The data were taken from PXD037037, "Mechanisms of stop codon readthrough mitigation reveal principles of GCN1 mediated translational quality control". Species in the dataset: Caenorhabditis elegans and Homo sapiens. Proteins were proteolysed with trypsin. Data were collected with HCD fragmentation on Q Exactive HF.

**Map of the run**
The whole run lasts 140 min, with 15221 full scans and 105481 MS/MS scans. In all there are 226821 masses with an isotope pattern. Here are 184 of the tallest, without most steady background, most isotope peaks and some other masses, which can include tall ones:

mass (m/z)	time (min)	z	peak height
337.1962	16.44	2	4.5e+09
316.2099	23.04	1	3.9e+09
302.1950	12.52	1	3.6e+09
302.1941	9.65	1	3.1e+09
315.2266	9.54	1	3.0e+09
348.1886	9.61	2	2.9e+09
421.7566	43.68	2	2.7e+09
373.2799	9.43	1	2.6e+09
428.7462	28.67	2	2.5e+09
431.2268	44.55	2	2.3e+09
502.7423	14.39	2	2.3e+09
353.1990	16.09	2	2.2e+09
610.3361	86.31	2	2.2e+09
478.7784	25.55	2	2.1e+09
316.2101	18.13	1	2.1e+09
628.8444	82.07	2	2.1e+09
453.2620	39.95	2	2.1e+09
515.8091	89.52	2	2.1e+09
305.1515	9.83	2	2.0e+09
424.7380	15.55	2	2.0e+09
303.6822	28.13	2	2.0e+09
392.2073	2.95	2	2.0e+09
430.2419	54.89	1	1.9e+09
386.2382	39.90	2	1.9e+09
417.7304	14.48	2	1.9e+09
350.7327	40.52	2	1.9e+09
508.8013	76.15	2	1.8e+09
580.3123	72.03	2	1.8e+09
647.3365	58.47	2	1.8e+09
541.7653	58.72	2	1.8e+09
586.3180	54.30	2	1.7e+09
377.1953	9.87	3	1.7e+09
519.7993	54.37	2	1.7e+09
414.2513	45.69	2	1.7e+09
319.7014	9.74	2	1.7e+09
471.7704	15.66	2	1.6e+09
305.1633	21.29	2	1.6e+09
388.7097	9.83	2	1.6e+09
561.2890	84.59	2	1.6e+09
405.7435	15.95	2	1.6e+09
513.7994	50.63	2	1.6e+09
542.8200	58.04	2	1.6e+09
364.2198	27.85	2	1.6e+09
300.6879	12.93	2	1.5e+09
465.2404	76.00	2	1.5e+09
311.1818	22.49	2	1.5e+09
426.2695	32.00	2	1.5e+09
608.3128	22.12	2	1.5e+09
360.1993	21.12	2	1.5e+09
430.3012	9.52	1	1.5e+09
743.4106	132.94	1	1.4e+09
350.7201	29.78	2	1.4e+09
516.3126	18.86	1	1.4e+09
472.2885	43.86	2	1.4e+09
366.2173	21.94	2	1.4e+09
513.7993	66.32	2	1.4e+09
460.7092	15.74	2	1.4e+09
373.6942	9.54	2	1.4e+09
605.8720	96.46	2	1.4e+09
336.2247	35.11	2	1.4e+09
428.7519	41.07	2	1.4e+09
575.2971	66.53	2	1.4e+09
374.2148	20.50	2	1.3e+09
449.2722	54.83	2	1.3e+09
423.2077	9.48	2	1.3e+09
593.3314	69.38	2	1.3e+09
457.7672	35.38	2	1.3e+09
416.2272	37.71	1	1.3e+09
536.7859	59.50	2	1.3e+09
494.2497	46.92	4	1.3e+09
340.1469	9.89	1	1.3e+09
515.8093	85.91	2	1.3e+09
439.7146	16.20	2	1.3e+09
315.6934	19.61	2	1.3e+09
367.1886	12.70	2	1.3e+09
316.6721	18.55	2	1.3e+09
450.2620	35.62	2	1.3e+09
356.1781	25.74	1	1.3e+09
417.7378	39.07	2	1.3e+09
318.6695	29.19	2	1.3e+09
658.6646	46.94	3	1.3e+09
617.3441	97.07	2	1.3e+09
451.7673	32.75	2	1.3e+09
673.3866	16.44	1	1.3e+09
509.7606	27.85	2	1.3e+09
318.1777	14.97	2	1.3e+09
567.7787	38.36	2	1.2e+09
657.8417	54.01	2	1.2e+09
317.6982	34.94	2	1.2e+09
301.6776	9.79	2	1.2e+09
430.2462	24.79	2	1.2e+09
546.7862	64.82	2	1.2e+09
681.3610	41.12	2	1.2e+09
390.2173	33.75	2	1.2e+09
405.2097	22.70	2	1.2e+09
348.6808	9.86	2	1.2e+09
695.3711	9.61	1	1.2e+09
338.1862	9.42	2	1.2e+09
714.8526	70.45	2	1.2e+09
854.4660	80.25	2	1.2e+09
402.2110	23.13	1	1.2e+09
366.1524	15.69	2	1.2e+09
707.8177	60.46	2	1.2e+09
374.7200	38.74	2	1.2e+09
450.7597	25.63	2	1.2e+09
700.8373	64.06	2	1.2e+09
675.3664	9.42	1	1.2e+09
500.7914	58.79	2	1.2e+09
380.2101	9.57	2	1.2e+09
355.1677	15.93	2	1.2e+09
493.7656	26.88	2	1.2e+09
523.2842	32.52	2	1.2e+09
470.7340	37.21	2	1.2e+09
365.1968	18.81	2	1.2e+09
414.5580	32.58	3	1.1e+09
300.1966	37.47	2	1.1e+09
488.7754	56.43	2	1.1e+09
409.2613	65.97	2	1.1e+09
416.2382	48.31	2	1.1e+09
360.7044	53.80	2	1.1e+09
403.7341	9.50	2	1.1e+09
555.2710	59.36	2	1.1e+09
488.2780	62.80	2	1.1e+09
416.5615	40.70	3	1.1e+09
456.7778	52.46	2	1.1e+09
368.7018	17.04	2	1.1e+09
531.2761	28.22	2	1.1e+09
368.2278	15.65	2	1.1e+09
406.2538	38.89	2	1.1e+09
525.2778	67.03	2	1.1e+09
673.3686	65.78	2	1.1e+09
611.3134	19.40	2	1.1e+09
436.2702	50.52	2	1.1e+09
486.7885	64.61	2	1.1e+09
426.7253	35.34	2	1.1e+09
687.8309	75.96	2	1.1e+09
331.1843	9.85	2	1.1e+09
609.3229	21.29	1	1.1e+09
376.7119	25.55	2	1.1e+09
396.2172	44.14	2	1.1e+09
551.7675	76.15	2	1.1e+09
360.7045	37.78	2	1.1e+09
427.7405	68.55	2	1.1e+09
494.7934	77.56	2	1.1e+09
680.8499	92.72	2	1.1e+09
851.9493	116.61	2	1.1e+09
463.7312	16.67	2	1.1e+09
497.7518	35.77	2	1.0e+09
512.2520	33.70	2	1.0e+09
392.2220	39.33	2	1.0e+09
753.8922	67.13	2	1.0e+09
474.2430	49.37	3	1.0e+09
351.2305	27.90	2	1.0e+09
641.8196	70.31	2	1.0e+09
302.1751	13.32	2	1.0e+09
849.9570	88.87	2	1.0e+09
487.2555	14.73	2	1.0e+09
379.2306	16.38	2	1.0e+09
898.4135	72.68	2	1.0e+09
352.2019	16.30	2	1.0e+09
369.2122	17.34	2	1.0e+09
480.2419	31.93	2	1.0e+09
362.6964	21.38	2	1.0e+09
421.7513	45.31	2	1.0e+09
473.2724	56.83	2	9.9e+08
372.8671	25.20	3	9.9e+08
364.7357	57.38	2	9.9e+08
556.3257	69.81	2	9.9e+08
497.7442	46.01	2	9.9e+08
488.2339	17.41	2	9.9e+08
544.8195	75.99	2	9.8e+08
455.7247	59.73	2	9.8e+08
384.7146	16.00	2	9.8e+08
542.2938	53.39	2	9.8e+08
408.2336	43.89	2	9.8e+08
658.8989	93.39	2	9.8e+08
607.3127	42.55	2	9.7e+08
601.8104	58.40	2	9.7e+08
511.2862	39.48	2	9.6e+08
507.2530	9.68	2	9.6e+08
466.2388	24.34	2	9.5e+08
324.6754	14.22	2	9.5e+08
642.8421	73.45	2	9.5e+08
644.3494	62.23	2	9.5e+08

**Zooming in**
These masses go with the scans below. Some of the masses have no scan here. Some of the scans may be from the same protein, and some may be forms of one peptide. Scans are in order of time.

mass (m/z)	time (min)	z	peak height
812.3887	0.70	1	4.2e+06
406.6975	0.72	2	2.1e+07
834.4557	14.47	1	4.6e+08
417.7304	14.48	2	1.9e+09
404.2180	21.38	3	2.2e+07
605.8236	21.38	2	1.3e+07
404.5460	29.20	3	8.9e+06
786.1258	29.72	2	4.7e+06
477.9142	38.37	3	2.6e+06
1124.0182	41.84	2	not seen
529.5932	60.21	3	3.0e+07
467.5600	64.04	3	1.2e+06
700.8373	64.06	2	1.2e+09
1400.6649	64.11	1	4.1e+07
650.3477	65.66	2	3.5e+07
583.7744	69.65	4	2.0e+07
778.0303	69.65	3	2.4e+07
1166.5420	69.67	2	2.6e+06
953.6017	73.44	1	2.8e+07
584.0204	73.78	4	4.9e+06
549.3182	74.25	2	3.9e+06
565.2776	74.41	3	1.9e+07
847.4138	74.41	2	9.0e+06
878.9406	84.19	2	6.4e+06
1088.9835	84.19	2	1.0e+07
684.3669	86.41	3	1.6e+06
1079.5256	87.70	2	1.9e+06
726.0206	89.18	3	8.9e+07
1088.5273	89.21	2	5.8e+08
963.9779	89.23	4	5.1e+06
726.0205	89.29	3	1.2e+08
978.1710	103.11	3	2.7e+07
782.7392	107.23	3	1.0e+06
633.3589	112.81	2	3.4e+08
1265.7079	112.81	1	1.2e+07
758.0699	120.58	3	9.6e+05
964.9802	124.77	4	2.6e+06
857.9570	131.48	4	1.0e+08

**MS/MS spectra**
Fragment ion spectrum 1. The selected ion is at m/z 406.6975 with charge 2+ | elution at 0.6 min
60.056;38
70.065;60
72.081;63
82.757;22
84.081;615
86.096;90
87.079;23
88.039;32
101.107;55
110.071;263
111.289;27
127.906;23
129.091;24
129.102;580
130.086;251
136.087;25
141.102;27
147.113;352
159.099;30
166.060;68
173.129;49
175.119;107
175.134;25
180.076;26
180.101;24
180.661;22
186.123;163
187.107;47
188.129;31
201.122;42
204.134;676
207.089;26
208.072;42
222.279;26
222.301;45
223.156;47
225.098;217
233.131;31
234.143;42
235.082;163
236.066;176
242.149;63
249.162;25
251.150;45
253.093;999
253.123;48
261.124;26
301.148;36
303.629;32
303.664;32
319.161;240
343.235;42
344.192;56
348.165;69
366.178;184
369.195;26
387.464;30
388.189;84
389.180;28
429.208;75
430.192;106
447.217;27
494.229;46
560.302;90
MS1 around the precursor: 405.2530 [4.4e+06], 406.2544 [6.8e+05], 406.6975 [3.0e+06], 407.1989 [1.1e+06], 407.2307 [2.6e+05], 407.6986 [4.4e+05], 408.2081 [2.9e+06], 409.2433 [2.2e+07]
Explained peaks: 147.113: y1, 204.134: y2, 319.161: y3, 447.217: y4, 560.302: y5, 253.093: b2, 366.178: b3, 129.102: y1-H2O, 130.086: y1-NH3, 186.123: y2-H2O, 187.107: y2-NH3, 301.148: y3-H2O, 429.208: y4-H2O, 430.192: y4-NH3, 235.082: b2-H2O, 348.165: b3-H2O, 88.039: a1, 225.098: a2, 223.156: internal HI-CO, 242.149: internal IQ, 251.150: internal HI, 84.081: imm. K-NH3, 86.096: imm. L/I, 101.107: imm. K, 110.071: imm. H
Putative peptide: DHIQN(+0.98)GK
Match confidence: 99%
Source protein: Nucleolar RNA helicase 2 (DDX21, Q9NR30, Homo sapiens)

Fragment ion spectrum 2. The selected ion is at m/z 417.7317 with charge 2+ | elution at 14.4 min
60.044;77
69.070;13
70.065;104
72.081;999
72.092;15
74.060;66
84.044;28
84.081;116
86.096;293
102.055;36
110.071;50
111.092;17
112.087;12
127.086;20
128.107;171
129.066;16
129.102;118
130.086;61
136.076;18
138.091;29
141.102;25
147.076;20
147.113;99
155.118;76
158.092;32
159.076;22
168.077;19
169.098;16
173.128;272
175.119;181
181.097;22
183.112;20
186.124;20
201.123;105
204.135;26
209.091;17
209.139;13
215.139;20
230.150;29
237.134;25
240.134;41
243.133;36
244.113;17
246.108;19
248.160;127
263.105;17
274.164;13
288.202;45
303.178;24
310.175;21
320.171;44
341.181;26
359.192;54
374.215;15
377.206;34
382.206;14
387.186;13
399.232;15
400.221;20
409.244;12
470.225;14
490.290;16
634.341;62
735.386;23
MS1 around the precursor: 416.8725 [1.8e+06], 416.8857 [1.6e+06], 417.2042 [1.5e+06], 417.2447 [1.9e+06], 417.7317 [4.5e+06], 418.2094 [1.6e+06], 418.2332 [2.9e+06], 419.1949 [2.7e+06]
Explained peaks: 147.113: y1, 248.160: y2, 377.206: y3, 490.290: y4, 634.341: y6, 735.386: y7, 201.123: b2, 129.102: y1-H2O, 130.086: y1-NH3, 359.192: y3-H2O, 237.134: y4-NH3(2+), 183.112: b2-H2O, 240.134: b3-H2O, 173.128: a2, 230.150: a3, 159.076: internal TG, 215.139: internal LE-CO, 243.133: internal LE, 246.108: internal TGS, 387.186: internal GSLE, 60.044: imm. S, 72.081: imm. V, 74.060: imm. T, 84.044: imm. E-H2O, 84.081: imm. K-NH3, 86.096: imm. L/I, 102.055: imm. E
Putative peptide: VTGSLETK
Match confidence: 99%
Source protein: Non-selective voltage-gated ion channel VDAC1 (VDAC1, P21796, Homo sapiens)

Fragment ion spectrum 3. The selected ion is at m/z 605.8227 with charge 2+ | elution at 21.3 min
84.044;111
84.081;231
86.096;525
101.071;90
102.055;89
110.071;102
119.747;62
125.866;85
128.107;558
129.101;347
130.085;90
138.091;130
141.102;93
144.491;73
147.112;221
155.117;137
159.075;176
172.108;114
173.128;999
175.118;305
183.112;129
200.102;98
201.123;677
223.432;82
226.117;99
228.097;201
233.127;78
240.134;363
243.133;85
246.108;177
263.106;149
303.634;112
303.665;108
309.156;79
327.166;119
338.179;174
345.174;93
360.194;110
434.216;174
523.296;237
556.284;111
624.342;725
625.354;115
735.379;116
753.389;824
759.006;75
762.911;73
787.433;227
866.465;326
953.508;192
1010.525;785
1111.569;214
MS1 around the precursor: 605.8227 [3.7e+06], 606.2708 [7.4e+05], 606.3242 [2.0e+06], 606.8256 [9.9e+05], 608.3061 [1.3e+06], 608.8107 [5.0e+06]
Compared with scan 2, this peptide measures about 376.18 Da heavier. The peaks in common include that scan's b2. Shifted by that mass: scan 2's y1 to 523.296 (y3 here), y2 to 624.342 (y4 here), y3 to 753.389 (y5 here), y4 to 866.465 (y6 here), y6 to 1010.525 (y8 here).
Explained peaks: 175.118: y1, 338.179: y2, 523.296: y3, 624.342: y4, 753.389: y5, 866.465: y6, 953.508: y7, 1010.525: y8, 1111.569: y9, 556.284: y9(2+), 201.123: b2, 345.174: b4, 735.379: y5-H2O, 183.112: b2-H2O, 240.134: b3-H2O, 327.166: b4-H2O, 173.128: a2, 159.075: internal TG, 228.097: internal TGS-H2O, 243.133: internal LE, 246.108: internal TGS, 84.044: imm. E-H2O, 86.096: imm. L/I, 102.055: imm. E
Putative peptide: VTGSLETK(+57.02)YR
Match confidence: 90%
Source protein: Non-selective voltage-gated ion channel VDAC1 (VDAC1, P21796, Homo sapiens)

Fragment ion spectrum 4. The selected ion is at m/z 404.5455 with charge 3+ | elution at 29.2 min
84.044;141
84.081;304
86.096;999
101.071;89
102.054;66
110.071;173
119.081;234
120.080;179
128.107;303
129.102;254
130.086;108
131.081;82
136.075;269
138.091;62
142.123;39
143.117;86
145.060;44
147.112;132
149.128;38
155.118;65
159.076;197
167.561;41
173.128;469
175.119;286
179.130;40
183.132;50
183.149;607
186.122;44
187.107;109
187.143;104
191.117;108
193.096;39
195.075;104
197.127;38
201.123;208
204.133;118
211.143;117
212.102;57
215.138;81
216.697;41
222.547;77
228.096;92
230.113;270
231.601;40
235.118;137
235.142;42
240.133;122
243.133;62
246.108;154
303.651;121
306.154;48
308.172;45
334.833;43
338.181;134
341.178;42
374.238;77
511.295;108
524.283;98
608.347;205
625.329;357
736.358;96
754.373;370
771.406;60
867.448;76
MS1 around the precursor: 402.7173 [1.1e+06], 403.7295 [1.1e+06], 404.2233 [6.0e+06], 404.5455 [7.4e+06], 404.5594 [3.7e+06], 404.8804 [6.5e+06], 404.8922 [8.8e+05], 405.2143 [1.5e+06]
Against scan 3, the neutral mass is about 0.98 Da heavier. The peaks in common include scan 3's b2, y1 and y2. Shifted by that mass: scan 3's y3 to 524.283, y4 to 625.329, y5 to 754.373, y6 to 867.448.
Explained peaks: 175.119: y1, 338.181: y2, 524.283: y3, 625.329: y4, 754.373: y5, 867.448: y6, 201.123: b2, 736.358: y5-H2O, 240.133: b3-H2O, 173.128: a2, 228.096: internal TGS-H2O, 246.108: internal TGS, 84.044: imm. E-H2O, 86.096: imm. L/I, 102.054: imm. E, 136.075: imm. Y
Putative peptide: VTGSLETK(+58.01)YR
Match confidence: 75%
Source protein: Non-selective voltage-gated ion channel VDAC1 (VDAC1, P21796, Homo sapiens), if the peptide is right

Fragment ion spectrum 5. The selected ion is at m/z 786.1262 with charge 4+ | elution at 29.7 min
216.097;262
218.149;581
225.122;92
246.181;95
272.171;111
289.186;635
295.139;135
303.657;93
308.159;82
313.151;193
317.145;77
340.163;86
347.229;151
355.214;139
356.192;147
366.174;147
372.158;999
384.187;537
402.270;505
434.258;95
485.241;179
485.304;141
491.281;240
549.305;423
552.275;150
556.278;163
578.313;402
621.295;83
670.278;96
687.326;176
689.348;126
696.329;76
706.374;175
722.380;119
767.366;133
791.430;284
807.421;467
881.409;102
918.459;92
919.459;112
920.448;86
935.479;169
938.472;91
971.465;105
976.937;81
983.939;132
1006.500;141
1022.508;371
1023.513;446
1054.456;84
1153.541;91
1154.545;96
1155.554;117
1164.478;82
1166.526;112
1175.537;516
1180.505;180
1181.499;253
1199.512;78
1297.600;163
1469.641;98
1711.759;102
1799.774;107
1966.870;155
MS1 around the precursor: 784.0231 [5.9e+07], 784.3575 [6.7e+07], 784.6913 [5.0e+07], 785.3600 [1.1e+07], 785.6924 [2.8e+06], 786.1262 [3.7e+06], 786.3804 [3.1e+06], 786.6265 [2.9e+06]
Explained peaks: no ion series assigned
Putative peptide: no reliable match

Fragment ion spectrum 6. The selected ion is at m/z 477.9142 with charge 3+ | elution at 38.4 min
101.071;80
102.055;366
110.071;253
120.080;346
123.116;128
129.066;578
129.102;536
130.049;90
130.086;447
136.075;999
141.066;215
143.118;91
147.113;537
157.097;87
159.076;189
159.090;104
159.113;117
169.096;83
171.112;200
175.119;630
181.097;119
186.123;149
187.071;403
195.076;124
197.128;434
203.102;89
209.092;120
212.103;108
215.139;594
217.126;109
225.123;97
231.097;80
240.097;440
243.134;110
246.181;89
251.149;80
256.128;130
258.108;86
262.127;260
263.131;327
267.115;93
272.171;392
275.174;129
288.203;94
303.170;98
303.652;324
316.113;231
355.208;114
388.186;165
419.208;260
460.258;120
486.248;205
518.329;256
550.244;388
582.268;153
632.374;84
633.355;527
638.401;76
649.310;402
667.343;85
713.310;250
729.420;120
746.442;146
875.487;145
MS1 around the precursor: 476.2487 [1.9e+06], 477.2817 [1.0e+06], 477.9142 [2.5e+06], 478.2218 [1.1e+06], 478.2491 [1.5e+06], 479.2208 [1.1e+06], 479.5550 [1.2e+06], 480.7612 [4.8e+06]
Explained peaks: 147.113: y1, 246.181: y2, 518.329: y4, 633.355: y5, 746.442: y6, 875.487: y7, 258.108: b2, 129.102: y1-H2O, 130.086: y1-NH3, 729.420: y6-NH3, 240.097: b2-H2O, 102.055: a1, 316.113: internal GEE, 101.071: imm. Q
Putative peptide: EQLGEEIDSK(+57.02)VK
Match confidence: 75%
Source protein: Nucleolar RNA helicase 2 (DDX21, Q9NR30, Homo sapiens), if the peptide is right

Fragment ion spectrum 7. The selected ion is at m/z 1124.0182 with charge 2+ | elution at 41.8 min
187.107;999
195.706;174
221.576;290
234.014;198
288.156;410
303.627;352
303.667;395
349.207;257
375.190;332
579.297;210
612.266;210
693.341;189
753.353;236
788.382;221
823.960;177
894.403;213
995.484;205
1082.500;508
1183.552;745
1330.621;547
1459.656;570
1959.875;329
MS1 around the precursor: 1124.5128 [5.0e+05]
Explained peaks: 349.207: y3, 579.297: y5, 693.341: y6, 995.484: y10, 1082.500: y11, 1183.552: y12, 1330.621: y13, 1459.656: y14, 1959.875: y19, 288.156: b2, 375.190: b3, 788.382: b7
Putative peptide: TK(+58.01)SENGLEFTSSGSANTETTK
Match confidence: 75%
Source protein: Non-selective voltage-gated ion channel VDAC1 (VDAC1, P21796, Homo sapiens), if the peptide is right

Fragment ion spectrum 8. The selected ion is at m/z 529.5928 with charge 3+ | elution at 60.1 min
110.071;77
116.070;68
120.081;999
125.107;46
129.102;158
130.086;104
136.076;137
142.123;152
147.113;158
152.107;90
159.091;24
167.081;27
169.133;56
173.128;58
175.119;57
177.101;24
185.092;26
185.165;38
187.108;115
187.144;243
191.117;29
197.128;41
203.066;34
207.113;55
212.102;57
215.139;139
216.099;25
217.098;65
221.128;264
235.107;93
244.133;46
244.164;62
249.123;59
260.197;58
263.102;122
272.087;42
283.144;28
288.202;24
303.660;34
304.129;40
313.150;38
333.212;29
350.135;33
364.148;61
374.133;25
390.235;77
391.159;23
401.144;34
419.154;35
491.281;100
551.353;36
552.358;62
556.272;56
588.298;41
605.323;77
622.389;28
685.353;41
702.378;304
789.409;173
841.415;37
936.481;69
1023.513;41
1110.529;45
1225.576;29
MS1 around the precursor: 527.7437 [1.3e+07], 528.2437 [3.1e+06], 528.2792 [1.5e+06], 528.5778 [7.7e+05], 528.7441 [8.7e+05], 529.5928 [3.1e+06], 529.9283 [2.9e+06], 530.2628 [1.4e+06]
Explained peaks: 147.113: y1, 333.212: y2, 390.235: y3, 491.281: y4, 605.323: y5, 702.378: y6, 789.409: y7, 936.481: y8, 1023.513: y9, 1110.529: y10, 1225.576: y11, 215.139: b2, 129.102: y1-H2O, 130.086: y1-NH3, 187.108: y3-NH3(2+), 588.298: y5-NH3, 685.353: y6-NH3, 197.128: b2-H2O, 187.144: a2, 167.081: internal SP-H2O, 185.092: internal SP, 203.066: internal DS, 207.113: internal SF-CO, 212.102: internal PN, 216.099: internal NT, 217.098: internal SF-H2O, 221.128: internal TF-CO, 235.107: internal SF, 249.123: internal TF, 263.102: internal FD, 313.150: internal PNT, 350.135: internal FDS, 364.148: internal TFD, 556.272: internal PNTGK(+58.01), 120.081: imm. F
Putative peptide: LTFDSSFSPNTGK(+58.01)K
Match confidence: 75%
Source protein: Non-selective voltage-gated ion channel VDAC1 (VDAC1, P21796, Homo sapiens), if the peptide is right

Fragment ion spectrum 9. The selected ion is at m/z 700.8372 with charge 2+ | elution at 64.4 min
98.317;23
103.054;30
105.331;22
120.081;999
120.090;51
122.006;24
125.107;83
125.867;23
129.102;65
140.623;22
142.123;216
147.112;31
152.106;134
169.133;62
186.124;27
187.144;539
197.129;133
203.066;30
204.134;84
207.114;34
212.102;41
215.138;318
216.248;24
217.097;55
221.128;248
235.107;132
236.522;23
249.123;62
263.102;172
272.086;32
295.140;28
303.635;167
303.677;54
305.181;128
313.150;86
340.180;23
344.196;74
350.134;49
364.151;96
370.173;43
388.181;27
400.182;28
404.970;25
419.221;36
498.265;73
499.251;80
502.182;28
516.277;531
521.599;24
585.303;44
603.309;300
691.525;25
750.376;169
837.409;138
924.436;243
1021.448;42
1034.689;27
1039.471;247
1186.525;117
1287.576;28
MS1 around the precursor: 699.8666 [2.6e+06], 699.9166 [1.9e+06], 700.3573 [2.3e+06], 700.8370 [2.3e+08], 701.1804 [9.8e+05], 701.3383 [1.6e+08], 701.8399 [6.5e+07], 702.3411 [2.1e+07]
Explained peaks: 147.112: y1, 204.134: y2, 305.181: y3, 419.221: y4, 516.277: y5, 603.309: y6, 750.376: y7, 837.409: y8, 924.436: y9, 1039.471: y10, 1186.525: y11, 1287.576: y12, 215.138: b2, 129.102: y1-H2O, 186.124: y2-H2O, 498.265: y5-H2O, 499.251: y5-NH3, 585.303: y6-H2O, 1021.448: y10-H2O, 197.129: b2-H2O, 344.196: b3-H2O, 187.144: a2, 203.066: internal DS, 207.114: internal SF-CO, 212.102: internal PN, 217.097: internal SF-H2O, 221.128: internal TF-CO, 235.107: internal SF, 249.123: internal TF, 263.102: internal FD, 295.140: internal PNT-H2O, 313.150: internal PNT, 350.134: internal FDS, 364.151: internal TFD, 370.173: internal PNTG, 400.182: internal SPNT, 120.081: imm. F
Putative peptide: LTFDSSFSPNTGK
Match confidence: 99%
Source protein: Non-selective voltage-gated ion channel VDAC1 (VDAC1, P21796, Homo sapiens)

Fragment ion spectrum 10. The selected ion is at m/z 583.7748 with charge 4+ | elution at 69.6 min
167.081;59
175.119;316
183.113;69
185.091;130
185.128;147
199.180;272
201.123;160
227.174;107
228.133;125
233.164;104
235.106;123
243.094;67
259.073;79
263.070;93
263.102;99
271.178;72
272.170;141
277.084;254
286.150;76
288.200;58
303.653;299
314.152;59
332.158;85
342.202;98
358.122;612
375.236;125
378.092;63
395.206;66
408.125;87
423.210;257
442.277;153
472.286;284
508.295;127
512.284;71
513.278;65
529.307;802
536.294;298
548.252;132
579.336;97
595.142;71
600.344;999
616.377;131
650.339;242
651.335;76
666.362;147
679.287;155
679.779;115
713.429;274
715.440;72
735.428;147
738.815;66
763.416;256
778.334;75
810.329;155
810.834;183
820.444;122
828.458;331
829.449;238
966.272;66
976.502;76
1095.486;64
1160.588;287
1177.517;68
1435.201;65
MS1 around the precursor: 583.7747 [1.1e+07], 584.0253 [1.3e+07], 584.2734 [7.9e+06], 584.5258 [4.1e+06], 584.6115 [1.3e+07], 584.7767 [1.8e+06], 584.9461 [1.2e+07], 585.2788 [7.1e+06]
Explained peaks: 175.119: y1, 288.200: y2, 375.236: y3, 472.286: y4, 529.307: y5, 600.344: y6, 713.429: y7, 828.458: y8, 286.150: b2, 423.210: b3, 536.294: b4, 650.339: b5, 763.416: b6, 820.444: b7, 1095.486: b9, 548.252: b9(2+), 679.287: b11(2+), 810.329: b13(2+), 271.178: y2-NH3, 228.133: y4-NH3(2+), 512.284: y5-NH3, 508.295: a4, 735.428: a6, 167.081: internal PS-H2O, 183.113: internal SI-H2O, 185.091: internal PS, 185.128: internal IA, 201.123: internal SI, 235.106: internal DF-CO, 263.070: internal DM(+15.99), 263.102: internal DF, 810.834: b13(2+)+i
Putative peptide: REHINLGC(+57.02)DM(+15.99)DFDIAGPSIR
Match confidence: 99%
Source protein: Non-selective voltage-gated ion channel VDAC1 (VDAC1, P21796, Homo sapiens)

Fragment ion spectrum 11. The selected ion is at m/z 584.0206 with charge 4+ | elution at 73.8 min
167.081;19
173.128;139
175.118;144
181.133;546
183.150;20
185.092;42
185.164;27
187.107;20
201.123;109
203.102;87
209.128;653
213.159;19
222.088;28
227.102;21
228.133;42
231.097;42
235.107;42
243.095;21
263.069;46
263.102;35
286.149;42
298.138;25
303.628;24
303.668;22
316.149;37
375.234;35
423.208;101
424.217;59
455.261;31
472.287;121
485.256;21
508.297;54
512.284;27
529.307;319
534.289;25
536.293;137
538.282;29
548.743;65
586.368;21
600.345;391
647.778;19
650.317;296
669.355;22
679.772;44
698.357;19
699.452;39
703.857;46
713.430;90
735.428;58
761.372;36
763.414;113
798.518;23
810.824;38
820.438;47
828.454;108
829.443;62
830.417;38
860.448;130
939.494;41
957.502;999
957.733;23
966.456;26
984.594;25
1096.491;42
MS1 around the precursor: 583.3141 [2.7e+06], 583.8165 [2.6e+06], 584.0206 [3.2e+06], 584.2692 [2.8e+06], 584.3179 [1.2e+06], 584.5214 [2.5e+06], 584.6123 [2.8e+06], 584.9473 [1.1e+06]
Explained peaks: no ion series assigned
Putative peptide: none found

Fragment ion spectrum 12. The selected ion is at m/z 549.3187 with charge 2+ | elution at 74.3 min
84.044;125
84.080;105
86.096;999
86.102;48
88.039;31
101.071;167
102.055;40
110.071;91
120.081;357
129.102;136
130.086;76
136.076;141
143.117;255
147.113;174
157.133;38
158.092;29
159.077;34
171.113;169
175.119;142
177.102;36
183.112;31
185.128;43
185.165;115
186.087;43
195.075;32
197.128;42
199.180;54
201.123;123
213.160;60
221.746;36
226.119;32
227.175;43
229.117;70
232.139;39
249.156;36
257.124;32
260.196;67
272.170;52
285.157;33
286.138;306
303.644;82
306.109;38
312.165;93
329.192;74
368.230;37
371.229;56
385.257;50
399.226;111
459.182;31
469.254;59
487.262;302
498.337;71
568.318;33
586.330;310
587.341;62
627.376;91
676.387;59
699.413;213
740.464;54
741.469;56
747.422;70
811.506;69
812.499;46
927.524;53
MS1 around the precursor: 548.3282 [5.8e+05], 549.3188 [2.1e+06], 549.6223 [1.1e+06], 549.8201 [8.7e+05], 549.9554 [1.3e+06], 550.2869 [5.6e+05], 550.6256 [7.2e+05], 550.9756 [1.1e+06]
Explained peaks: 175.119: y1, 232.139: y2, 329.192: y3, 487.262: y5, 586.330: y6, 699.413: y7, 812.499: y8, 927.524: y9, 171.113: b2, 286.138: b3, 399.226: b4, 158.092: y1-NH3, 312.165: y3-NH3, 469.254: y5-H2O, 568.318: y6-H2O, 285.157: y6-NH3(2+), 143.117: a2, 371.229: a4, 159.077: internal GT, 185.165: internal LV-CO, 199.180: internal IL-CO, 201.123: internal ID-CO, 213.160: internal LV, 227.175: internal IL, 229.117: internal ID, 86.096: imm. L/I, 88.039: imm. D
Putative peptide: GIDILVGTPGR
Match confidence: 99%
Source protein: Nucleolar RNA helicase 2 (DDX21, Q9NR30, Homo sapiens) (or a close relative)

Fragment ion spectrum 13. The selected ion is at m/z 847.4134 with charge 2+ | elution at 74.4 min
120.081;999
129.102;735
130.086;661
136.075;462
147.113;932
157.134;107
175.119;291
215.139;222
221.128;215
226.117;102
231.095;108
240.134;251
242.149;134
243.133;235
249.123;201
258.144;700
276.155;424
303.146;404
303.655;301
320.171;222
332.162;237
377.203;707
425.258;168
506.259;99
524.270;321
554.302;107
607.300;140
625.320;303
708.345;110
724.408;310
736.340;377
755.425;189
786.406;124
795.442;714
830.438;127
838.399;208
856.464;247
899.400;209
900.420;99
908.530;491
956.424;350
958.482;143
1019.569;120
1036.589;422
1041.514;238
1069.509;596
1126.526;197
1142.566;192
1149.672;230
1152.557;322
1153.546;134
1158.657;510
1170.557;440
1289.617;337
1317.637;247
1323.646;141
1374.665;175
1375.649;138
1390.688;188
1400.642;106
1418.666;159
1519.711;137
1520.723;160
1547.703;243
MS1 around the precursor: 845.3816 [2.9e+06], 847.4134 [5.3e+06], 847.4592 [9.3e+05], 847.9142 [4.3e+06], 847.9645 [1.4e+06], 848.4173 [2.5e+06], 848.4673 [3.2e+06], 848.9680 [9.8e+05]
Explained peaks: 147.113: y1, 276.155: y2, 377.203: y3, 524.270: y4, 625.320: y5, 958.482: y8, 1374.665: y11, 320.171: b2, 607.300: b4, 736.340: b5, 899.400: b6, 956.424: b7, 1069.509: b8, 1170.557: b9, 1317.637: b10, 1418.666: b11, 1547.703: b12, 129.102: y1-H2O, 130.086: y1-NH3, 258.144: y2-H2O, 506.259: y4-H2O, 303.146: b2-NH3, 1152.557: b9-H2O, 1400.642: b11-H2O, 708.345: a5, 1041.514: a8, 1142.566: a9, 1519.711: a12, 838.399: precursor-H2O(2+), 215.139: internal LT, 221.128: internal TF-CO, 249.123: internal TF, 120.081: imm. F, 136.075: imm. Y, 1520.723: a12+i
Putative peptide: YRWTEYGLTFTEK
Match confidence: 99%
Source protein: Non-selective voltage-gated ion channel VDAC1 (VDAC1, P21796, Homo sapiens)

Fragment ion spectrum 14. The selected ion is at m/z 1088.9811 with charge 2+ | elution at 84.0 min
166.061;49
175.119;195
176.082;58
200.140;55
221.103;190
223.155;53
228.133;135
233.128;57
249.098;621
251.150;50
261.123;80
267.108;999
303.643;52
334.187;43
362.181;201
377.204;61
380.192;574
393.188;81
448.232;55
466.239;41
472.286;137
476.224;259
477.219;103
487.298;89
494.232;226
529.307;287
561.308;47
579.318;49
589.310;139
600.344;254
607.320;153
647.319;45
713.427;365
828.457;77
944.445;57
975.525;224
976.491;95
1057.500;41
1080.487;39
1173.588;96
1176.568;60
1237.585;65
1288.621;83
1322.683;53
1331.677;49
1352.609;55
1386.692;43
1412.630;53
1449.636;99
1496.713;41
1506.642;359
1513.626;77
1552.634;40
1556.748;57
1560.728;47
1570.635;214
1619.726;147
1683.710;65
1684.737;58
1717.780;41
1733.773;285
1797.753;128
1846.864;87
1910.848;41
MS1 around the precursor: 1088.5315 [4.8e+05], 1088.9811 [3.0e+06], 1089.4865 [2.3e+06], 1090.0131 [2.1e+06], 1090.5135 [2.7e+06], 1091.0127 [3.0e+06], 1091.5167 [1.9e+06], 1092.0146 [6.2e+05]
Explained peaks: no ion series assigned
Putative peptide: no confident match

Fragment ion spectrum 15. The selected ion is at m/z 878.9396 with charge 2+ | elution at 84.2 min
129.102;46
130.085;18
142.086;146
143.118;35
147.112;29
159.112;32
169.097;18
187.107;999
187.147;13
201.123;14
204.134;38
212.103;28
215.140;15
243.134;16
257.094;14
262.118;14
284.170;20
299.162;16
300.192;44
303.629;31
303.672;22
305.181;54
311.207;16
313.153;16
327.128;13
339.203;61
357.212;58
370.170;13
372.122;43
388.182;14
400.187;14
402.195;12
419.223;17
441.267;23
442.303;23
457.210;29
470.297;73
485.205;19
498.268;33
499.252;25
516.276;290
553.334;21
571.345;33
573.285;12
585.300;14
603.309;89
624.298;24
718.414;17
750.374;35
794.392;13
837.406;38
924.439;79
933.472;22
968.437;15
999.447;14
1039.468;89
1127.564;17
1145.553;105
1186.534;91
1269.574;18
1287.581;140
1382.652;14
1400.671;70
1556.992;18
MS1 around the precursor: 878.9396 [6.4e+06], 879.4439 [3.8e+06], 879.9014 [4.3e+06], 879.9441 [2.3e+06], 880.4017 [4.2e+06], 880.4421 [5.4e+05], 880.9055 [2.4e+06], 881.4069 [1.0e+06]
Compared with scan 9, the neutral mass is about 356.20 Da heavier. Recurring here: that scan's y5, y6, y7, y8, y9, y10, y11 and y12. Shifted by that mass: that scan's b2 to 571.345 (b5 here).
Explained peaks: 147.112: y1, 204.134: y2, 305.181: y3, 419.223: y4, 516.276: y5, 603.309: y6, 750.374: y7, 837.406: y8, 924.439: y9, 1039.468: y10, 1186.534: y11, 1287.581: y12, 1400.671: y13, 357.212: b3, 470.297: b4, 571.345: b5, 718.414: b6, 129.102: y1-H2O, 130.085: y1-NH3, 187.107: y2-NH3, 402.195: y4-NH3, 498.268: y5-H2O, 499.252: y5-NH3, 585.300: y6-H2O, 1269.574: y12-H2O, 1382.652: y13-H2O, 339.203: b3-H2O, 553.334: b5-H2O, 143.118: a2, 442.303: a4, 212.103: internal PN, 215.140: internal LT, 300.192: internal LK(+58.01), 370.170: internal PNTG
Putative peptide: GLK(+58.01)LTFDSSFSPNTGK
Match confidence: 70%
Source protein: Non-selective voltage-gated ion channel VDAC1 (VDAC1, P21796, Homo sapiens), if the peptide is right

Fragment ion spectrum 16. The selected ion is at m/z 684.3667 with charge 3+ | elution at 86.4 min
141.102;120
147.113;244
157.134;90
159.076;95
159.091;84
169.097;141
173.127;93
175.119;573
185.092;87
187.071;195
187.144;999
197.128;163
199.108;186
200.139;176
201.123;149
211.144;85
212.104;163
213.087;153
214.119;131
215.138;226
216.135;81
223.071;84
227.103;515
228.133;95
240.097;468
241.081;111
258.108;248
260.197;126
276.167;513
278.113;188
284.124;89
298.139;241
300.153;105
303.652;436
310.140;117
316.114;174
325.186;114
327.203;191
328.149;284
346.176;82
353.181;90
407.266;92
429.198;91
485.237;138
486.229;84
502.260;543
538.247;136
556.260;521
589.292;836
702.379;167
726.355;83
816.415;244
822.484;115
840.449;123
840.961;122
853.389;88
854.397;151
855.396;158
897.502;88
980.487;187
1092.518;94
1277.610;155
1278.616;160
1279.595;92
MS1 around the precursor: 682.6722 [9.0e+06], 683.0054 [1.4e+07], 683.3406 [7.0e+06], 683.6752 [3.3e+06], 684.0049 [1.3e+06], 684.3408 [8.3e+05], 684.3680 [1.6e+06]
Explained peaks: 147.113: y1, 260.197: y2, 407.266: y3, 822.484: y7, 840.449: y15(2+), 258.108: b2, 240.097: b2-H2O, 241.081: b2-NH3, 353.181: b3-H2O
Putative peptide: EQLGEEIDSKVKGMVFLK as its M+1 isotope
Match confidence: 90%
Source protein: Nucleolar RNA helicase 2 (DDX21, Q9NR30, Homo sapiens)

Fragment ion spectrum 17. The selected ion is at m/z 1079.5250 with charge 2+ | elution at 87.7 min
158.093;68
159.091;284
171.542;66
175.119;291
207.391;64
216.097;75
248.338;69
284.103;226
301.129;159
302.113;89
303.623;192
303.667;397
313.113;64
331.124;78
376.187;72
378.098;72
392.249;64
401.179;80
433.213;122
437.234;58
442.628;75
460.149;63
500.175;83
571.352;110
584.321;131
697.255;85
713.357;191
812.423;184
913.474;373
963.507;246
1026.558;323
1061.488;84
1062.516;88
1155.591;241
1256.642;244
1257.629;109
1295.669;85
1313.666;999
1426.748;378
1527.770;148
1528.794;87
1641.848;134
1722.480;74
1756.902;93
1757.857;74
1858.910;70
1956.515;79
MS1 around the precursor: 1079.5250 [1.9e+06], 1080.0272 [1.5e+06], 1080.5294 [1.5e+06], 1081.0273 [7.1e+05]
Explained peaks: 175.119: y1, 584.321: y5, 713.357: y6, 812.423: y7, 913.474: y8, 1026.558: y9, 1155.591: y10, 1256.642: y11, 1313.666: y12, 1426.748: y13, 1641.848: y15, 301.129: b2, 158.093: y1-NH3, 1295.669: y12-H2O, 284.103: b2-NH3, 500.175: b4-NH3, 216.097: internal NT, 313.113: internal NTD-H2O, 331.124: internal NTD, 159.091: imm. W
Putative peptide: WNTDNTLGTEITVED(-18.01)QLAR
Match confidence: 85%
Source protein: Non-selective voltage-gated ion channel VDAC1 (VDAC1, P21796, Homo sapiens)

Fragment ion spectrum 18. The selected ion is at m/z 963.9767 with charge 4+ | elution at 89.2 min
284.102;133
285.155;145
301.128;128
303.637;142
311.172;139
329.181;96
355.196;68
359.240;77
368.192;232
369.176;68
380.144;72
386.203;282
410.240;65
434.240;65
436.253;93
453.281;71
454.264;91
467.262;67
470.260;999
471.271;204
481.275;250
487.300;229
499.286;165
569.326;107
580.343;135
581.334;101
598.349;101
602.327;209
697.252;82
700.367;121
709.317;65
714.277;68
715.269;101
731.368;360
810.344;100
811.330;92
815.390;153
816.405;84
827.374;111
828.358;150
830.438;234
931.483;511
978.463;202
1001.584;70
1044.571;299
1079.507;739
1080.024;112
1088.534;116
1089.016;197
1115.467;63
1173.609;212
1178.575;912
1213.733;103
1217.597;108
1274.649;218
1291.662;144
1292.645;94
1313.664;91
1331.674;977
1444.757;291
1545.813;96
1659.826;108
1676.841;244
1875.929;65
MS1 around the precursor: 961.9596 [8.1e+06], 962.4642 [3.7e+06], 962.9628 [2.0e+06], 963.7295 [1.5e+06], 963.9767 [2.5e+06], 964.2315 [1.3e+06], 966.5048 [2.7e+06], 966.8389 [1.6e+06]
Explained peaks: 359.240: y3, 487.300: y4, 602.327: y5, 731.368: y6, 830.438: y7, 931.483: y8, 1044.571: y9, 1173.609: y10, 1274.649: y11, 1331.674: y12, 1444.757: y13, 1545.813: y14, 1875.929: y17, 1088.534: y19(2+), 1313.664: y12-H2O, 1079.507: y19-H2O(2+), 1080.024: y19-NH3(2+), 301.128: internal WN, 311.172: internal NTL-H2O, 329.181: internal NTL, 386.203: internal NTLG
Putative peptide: YRWTEYGLTFTEKWNTDNTLGTEITVEDQLAR as its M+2 isotope
Match confidence: 70%
Also possible: YRWTEYGLTFTEKWN(+0.98)TDNTLGTEITVEDQLAR as its M+1 isotope (prob. 15%)
Deamidation and a 13C precursor both add about 1 Da.
Source protein: Non-selective voltage-gated ion channel VDAC1 (VDAC1, P21796, Homo sapiens)

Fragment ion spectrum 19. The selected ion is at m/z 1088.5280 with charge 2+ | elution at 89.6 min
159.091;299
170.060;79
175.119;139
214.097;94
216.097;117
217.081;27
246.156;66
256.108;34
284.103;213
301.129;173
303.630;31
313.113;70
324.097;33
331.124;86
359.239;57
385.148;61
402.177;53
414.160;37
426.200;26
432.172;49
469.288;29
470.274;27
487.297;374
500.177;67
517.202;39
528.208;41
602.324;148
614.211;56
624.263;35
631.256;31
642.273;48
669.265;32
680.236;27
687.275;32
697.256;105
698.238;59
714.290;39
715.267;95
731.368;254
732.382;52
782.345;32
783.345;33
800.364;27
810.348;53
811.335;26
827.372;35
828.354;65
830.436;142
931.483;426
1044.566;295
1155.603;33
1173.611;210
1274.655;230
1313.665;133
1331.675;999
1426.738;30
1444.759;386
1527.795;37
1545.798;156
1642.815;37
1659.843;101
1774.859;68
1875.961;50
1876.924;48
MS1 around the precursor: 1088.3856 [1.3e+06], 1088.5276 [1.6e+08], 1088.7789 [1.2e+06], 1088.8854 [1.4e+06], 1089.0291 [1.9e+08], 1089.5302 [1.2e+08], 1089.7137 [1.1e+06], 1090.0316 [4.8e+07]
Compared with scan 17, this peptide measures about 18.01 Da heavier. Recurring here: that scan's b2 and y1. Shifted by that mass: that scan's y5 to 602.324, y6 to 731.368, y7 to 830.436, y8 to 931.483, y9 to 1044.566.
Explained peaks: 175.119: y1, 246.156: y2, 359.239: y3, 487.297: y4, 602.324: y5, 731.368: y6, 830.436: y7, 931.483: y8, 1044.566: y9, 1173.611: y10, 1274.655: y11, 1331.675: y12, 1444.759: y13, 1545.798: y14, 1659.843: y15, 1774.859: y16, 301.129: b2, 402.177: b3, 517.202: b4, 469.288: y4-H2O, 470.274: y4-NH3, 1155.603: y10-H2O, 1313.665: y12-H2O, 1426.738: y13-H2O, 1527.795: y14-H2O, 1642.815: y15-NH3, 284.103: b2-NH3, 385.148: b3-NH3, 500.177: b4-NH3, 714.290: b6-H2O, 715.267: b6-NH3, 827.372: b7-H2O, 828.354: b7-NH3, 216.097: internal NT, 217.081: internal TD, 313.113: internal NTD-H2O, 331.124: internal NTD, 432.172: internal TDNT, 159.091: imm. W
Putative peptide: WNTDNTLGTEITVEDQLAR
Match confidence: 99%
Source protein: Non-selective voltage-gated ion channel VDAC1 (VDAC1, P21796, Homo sapiens)

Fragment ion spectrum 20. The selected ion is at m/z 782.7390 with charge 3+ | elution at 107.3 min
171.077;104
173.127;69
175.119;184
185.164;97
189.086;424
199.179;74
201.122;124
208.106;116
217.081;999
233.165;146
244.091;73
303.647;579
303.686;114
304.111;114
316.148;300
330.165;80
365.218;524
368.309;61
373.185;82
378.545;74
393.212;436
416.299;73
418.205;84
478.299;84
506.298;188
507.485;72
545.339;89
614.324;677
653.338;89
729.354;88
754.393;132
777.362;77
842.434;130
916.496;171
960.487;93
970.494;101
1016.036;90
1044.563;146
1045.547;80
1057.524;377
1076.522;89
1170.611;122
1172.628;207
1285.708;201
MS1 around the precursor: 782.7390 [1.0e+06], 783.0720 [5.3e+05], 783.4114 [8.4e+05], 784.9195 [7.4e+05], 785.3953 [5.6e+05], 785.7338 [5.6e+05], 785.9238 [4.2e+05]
Explained peaks: 416.299: y3, 545.339: y4, 916.496: y7, 1044.563: y8, 1172.628: y9, 1285.708: y10, 1016.036: y17(2+), 217.081: b2, 316.148: b3, 842.434: y14-H2O(2+), 189.086: a2, 304.111: internal SES, 330.165: internal LSE
Putative peptide: SEVLSESSELLQQELEELRK
Match confidence: 90%
Source protein: Thyroid receptor-interacting protein 11 (TRIP11, Q15643, Homo sapiens)

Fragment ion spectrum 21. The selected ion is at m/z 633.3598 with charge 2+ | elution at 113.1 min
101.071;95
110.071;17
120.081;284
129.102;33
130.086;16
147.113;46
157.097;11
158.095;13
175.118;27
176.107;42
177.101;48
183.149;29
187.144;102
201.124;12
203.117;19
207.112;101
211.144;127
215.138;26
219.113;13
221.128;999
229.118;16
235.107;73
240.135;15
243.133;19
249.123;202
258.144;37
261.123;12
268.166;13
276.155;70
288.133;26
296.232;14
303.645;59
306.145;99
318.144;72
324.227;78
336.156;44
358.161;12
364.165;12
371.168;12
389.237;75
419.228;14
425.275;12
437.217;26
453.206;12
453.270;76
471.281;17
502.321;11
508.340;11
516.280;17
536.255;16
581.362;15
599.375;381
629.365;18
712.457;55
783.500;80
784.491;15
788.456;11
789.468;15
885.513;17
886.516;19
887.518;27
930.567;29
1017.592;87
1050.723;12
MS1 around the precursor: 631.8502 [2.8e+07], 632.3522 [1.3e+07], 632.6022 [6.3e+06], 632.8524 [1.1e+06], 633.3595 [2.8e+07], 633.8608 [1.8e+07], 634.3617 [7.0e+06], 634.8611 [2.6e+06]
Explained peaks: 147.113: y1, 276.155: y2, 389.237: y3, 502.321: y4, 599.375: y5, 712.457: y6, 783.500: y7, 930.567: y8, 1017.592: y9, 249.123: b2, 336.156: b3, 129.102: y1-H2O, 130.086: y1-NH3, 258.144: y2-H2O, 581.362: y5-H2O, 318.144: b3-H2O, 536.255: b5-H2O, 221.128: a2, 183.149: internal IP-CO, 207.112: internal FS-CO, 211.144: internal IP, 215.138: internal IE-CO, 219.113: internal FA, 235.107: internal FS, 243.133: internal IE, 288.133: internal SFA-H2O, 306.145: internal SFA, 324.227: internal IPL, 419.228: internal SFAI, 453.270: internal PLIE, 120.081: imm. F
Putative peptide: TFSFAIPLIEK
Match confidence: 99%
Source protein: Nucleolar RNA helicase 2 (DDX21, Q9NR30, Homo sapiens)

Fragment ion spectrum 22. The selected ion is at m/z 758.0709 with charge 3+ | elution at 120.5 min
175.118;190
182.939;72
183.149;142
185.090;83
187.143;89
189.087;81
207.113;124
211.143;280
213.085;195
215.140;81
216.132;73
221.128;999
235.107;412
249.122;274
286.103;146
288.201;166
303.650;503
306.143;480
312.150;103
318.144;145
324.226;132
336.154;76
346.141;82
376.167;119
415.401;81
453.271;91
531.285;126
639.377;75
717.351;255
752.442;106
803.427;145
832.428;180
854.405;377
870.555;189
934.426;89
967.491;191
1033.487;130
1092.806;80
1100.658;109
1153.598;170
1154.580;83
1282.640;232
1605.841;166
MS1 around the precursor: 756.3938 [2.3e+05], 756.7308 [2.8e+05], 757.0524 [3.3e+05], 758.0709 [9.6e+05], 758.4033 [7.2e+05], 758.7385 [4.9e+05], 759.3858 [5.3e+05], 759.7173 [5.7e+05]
Relative to scan 21, the neutral mass is about 1006.49 Da heavier. Recurring here: scan 21's b2 and b3. Shifted by that mass: scan 21's y1 to 1153.598 (y9 here), y2 to 1282.640 (y10 here), y5 to 1605.841 (y13 here).
Explained peaks: 175.118: y1, 531.285: y4, 717.351: y6, 854.405: y7, 967.491: y8, 1153.598: y9, 1282.640: y10, 1605.841: y13, 803.427: y13(2+), 249.122: b2, 336.154: b3, 318.144: b3-H2O, 221.128: a2, 183.149: internal IP-CO, 207.113: internal FS-CO, 211.143: internal IP, 235.107: internal FS, 306.143: internal SFA, 324.226: internal IPL, 453.271: internal PLIE
Putative peptide: TFSFAIPLIEK(+58.01)LHGELQDR
Match confidence: 75%
Source protein: Nucleolar RNA helicase 2 (DDX21, Q9NR30, Homo sapiens), if the peptide is right

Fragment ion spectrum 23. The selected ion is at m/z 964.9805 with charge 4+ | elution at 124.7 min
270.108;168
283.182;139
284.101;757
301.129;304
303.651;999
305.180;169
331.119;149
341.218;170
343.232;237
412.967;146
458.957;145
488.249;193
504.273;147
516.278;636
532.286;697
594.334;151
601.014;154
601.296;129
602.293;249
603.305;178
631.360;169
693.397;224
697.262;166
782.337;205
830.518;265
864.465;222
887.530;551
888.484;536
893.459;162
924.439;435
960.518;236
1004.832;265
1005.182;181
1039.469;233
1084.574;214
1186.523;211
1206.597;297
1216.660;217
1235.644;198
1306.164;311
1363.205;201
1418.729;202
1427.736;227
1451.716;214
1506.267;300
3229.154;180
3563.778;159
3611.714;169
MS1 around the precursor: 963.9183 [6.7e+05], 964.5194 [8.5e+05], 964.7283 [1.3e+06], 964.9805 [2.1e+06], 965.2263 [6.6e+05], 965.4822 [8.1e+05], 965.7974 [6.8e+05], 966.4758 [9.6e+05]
Explained peaks: 305.180: y3, 516.278: y5, 603.305: y6, 924.439: y9, 1039.469: y10, 1186.523: y11, 1306.164: y24(2+), 1506.267: y28(2+), 301.129: b2, 1418.729: y26-NH3(2+), 284.101: b2-NH3, 343.232: internal KLT
Putative peptide: WNTDNTLGTEITVEDQLARGLKLTFDSSFSPNTGK as its M+1 isotope
Match confidence: 80%
Also possible: WNTDNTLGTEITVEDQ(+0.98)LARGLKLTFDSSFSPNTGK (prob. 5%)
Deamidation and a 13C precursor both add about 1 Da.
Source protein: Non-selective voltage-gated ion channel VDAC1 (VDAC1, P21796, Homo sapiens)

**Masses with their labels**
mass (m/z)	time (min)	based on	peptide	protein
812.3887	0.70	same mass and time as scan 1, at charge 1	DHIQN(+0.98)GK	DDX21
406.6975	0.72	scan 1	DHIQN(+0.98)GK	DDX21
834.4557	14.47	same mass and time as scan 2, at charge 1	VTGSLETK	VDAC1
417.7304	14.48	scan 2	VTGSLETK	VDAC1
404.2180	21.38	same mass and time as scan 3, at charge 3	VTGSLETK(+57.02)YR	VDAC1
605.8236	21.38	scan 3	VTGSLETK(+57.02)YR	VDAC1
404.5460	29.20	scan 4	VTGSLETK(+58.01)YR (uncertain)	VDAC1, if the peptide is right
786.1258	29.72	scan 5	unlabelled	-
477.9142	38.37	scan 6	EQLGEEIDSK(+57.02)VK (uncertain)	DDX21, if the peptide is right
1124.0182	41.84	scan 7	TK(+58.01)SENGLEFTSSGSANTETTK (uncertain)	VDAC1, if the peptide is right
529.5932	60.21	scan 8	LTFDSSFSPNTGK(+58.01)K (uncertain)	VDAC1, if the peptide is right
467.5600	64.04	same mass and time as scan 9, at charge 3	LTFDSSFSPNTGK	VDAC1
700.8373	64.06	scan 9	LTFDSSFSPNTGK	VDAC1
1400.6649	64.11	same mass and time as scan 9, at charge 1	LTFDSSFSPNTGK	VDAC1
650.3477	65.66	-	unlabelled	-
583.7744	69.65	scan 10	REHINLGC(+57.02)DM(+15.99)DFDIAGPSIR	VDAC1
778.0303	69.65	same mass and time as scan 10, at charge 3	REHINLGC(+57.02)DM(+15.99)DFDIAGPSIR	VDAC1
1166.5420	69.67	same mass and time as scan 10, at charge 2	REHINLGC(+57.02)DM(+15.99)DFDIAGPSIR	VDAC1
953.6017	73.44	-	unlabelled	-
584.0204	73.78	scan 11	unlabelled	-
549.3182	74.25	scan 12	GIDILVGTPGR	DDX21 (or a close relative)
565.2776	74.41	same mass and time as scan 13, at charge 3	YRWTEYGLTFTEK	VDAC1
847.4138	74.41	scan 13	YRWTEYGLTFTEK	VDAC1
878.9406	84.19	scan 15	GLK(+58.01)LTFDSSFSPNTGK (uncertain)	VDAC1, if the peptide is right
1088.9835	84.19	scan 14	unlabelled	-
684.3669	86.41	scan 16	EQLGEEIDSKVKGMVFLK as its M+1 isotope	DDX21
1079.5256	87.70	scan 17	WNTDNTLGTEITVED(-18.01)QLAR	VDAC1
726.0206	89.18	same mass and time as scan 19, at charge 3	WNTDNTLGTEITVEDQLAR	VDAC1
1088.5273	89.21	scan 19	WNTDNTLGTEITVEDQLAR	VDAC1
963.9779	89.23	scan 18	YRWTEYGLTFTEKWNTDNTLGTEITVEDQLAR as its M+2 isotope (uncertain)	VDAC1
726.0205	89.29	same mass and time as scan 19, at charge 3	WNTDNTLGTEITVEDQLAR	VDAC1
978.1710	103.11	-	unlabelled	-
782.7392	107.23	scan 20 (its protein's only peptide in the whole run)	SEVLSESSELLQQELEELRK	TRIP11 (rests on one peptide)
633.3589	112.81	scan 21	TFSFAIPLIEK	DDX21
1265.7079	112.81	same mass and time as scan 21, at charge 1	TFSFAIPLIEK	DDX21
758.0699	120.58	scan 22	TFSFAIPLIEK(+58.01)LHGELQDR (uncertain)	DDX21, if the peptide is right
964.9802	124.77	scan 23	WNTDNTLGTEITVEDQLARGLKLTFDSSFSPNTGK as its M+1 isotope (uncertain)	VDAC1
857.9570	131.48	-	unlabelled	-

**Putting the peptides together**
- Scans 1, 12, 16 and 21: 4 peptides of Nucleolar RNA helicase 2 (DDX21, Q9NR30, Homo sapiens). These scans cover residues 237-247, 308-318, 321-327 and 659-676 of its 783 residues. 1 of the peptides could also come from a close relative. Scans 6 and 22 may belong here too.
- Scans 2, 3, 9, 10, 13, 17, 18, 19 and 23: 8 peptides of Non-selective voltage-gated ion channel VDAC1 (VDAC1, P21796, Homo sapiens). These scans cover residues 54-109 and 120-139 of its 283 residues. Scans 4, 7, 8 and 15 may belong here too.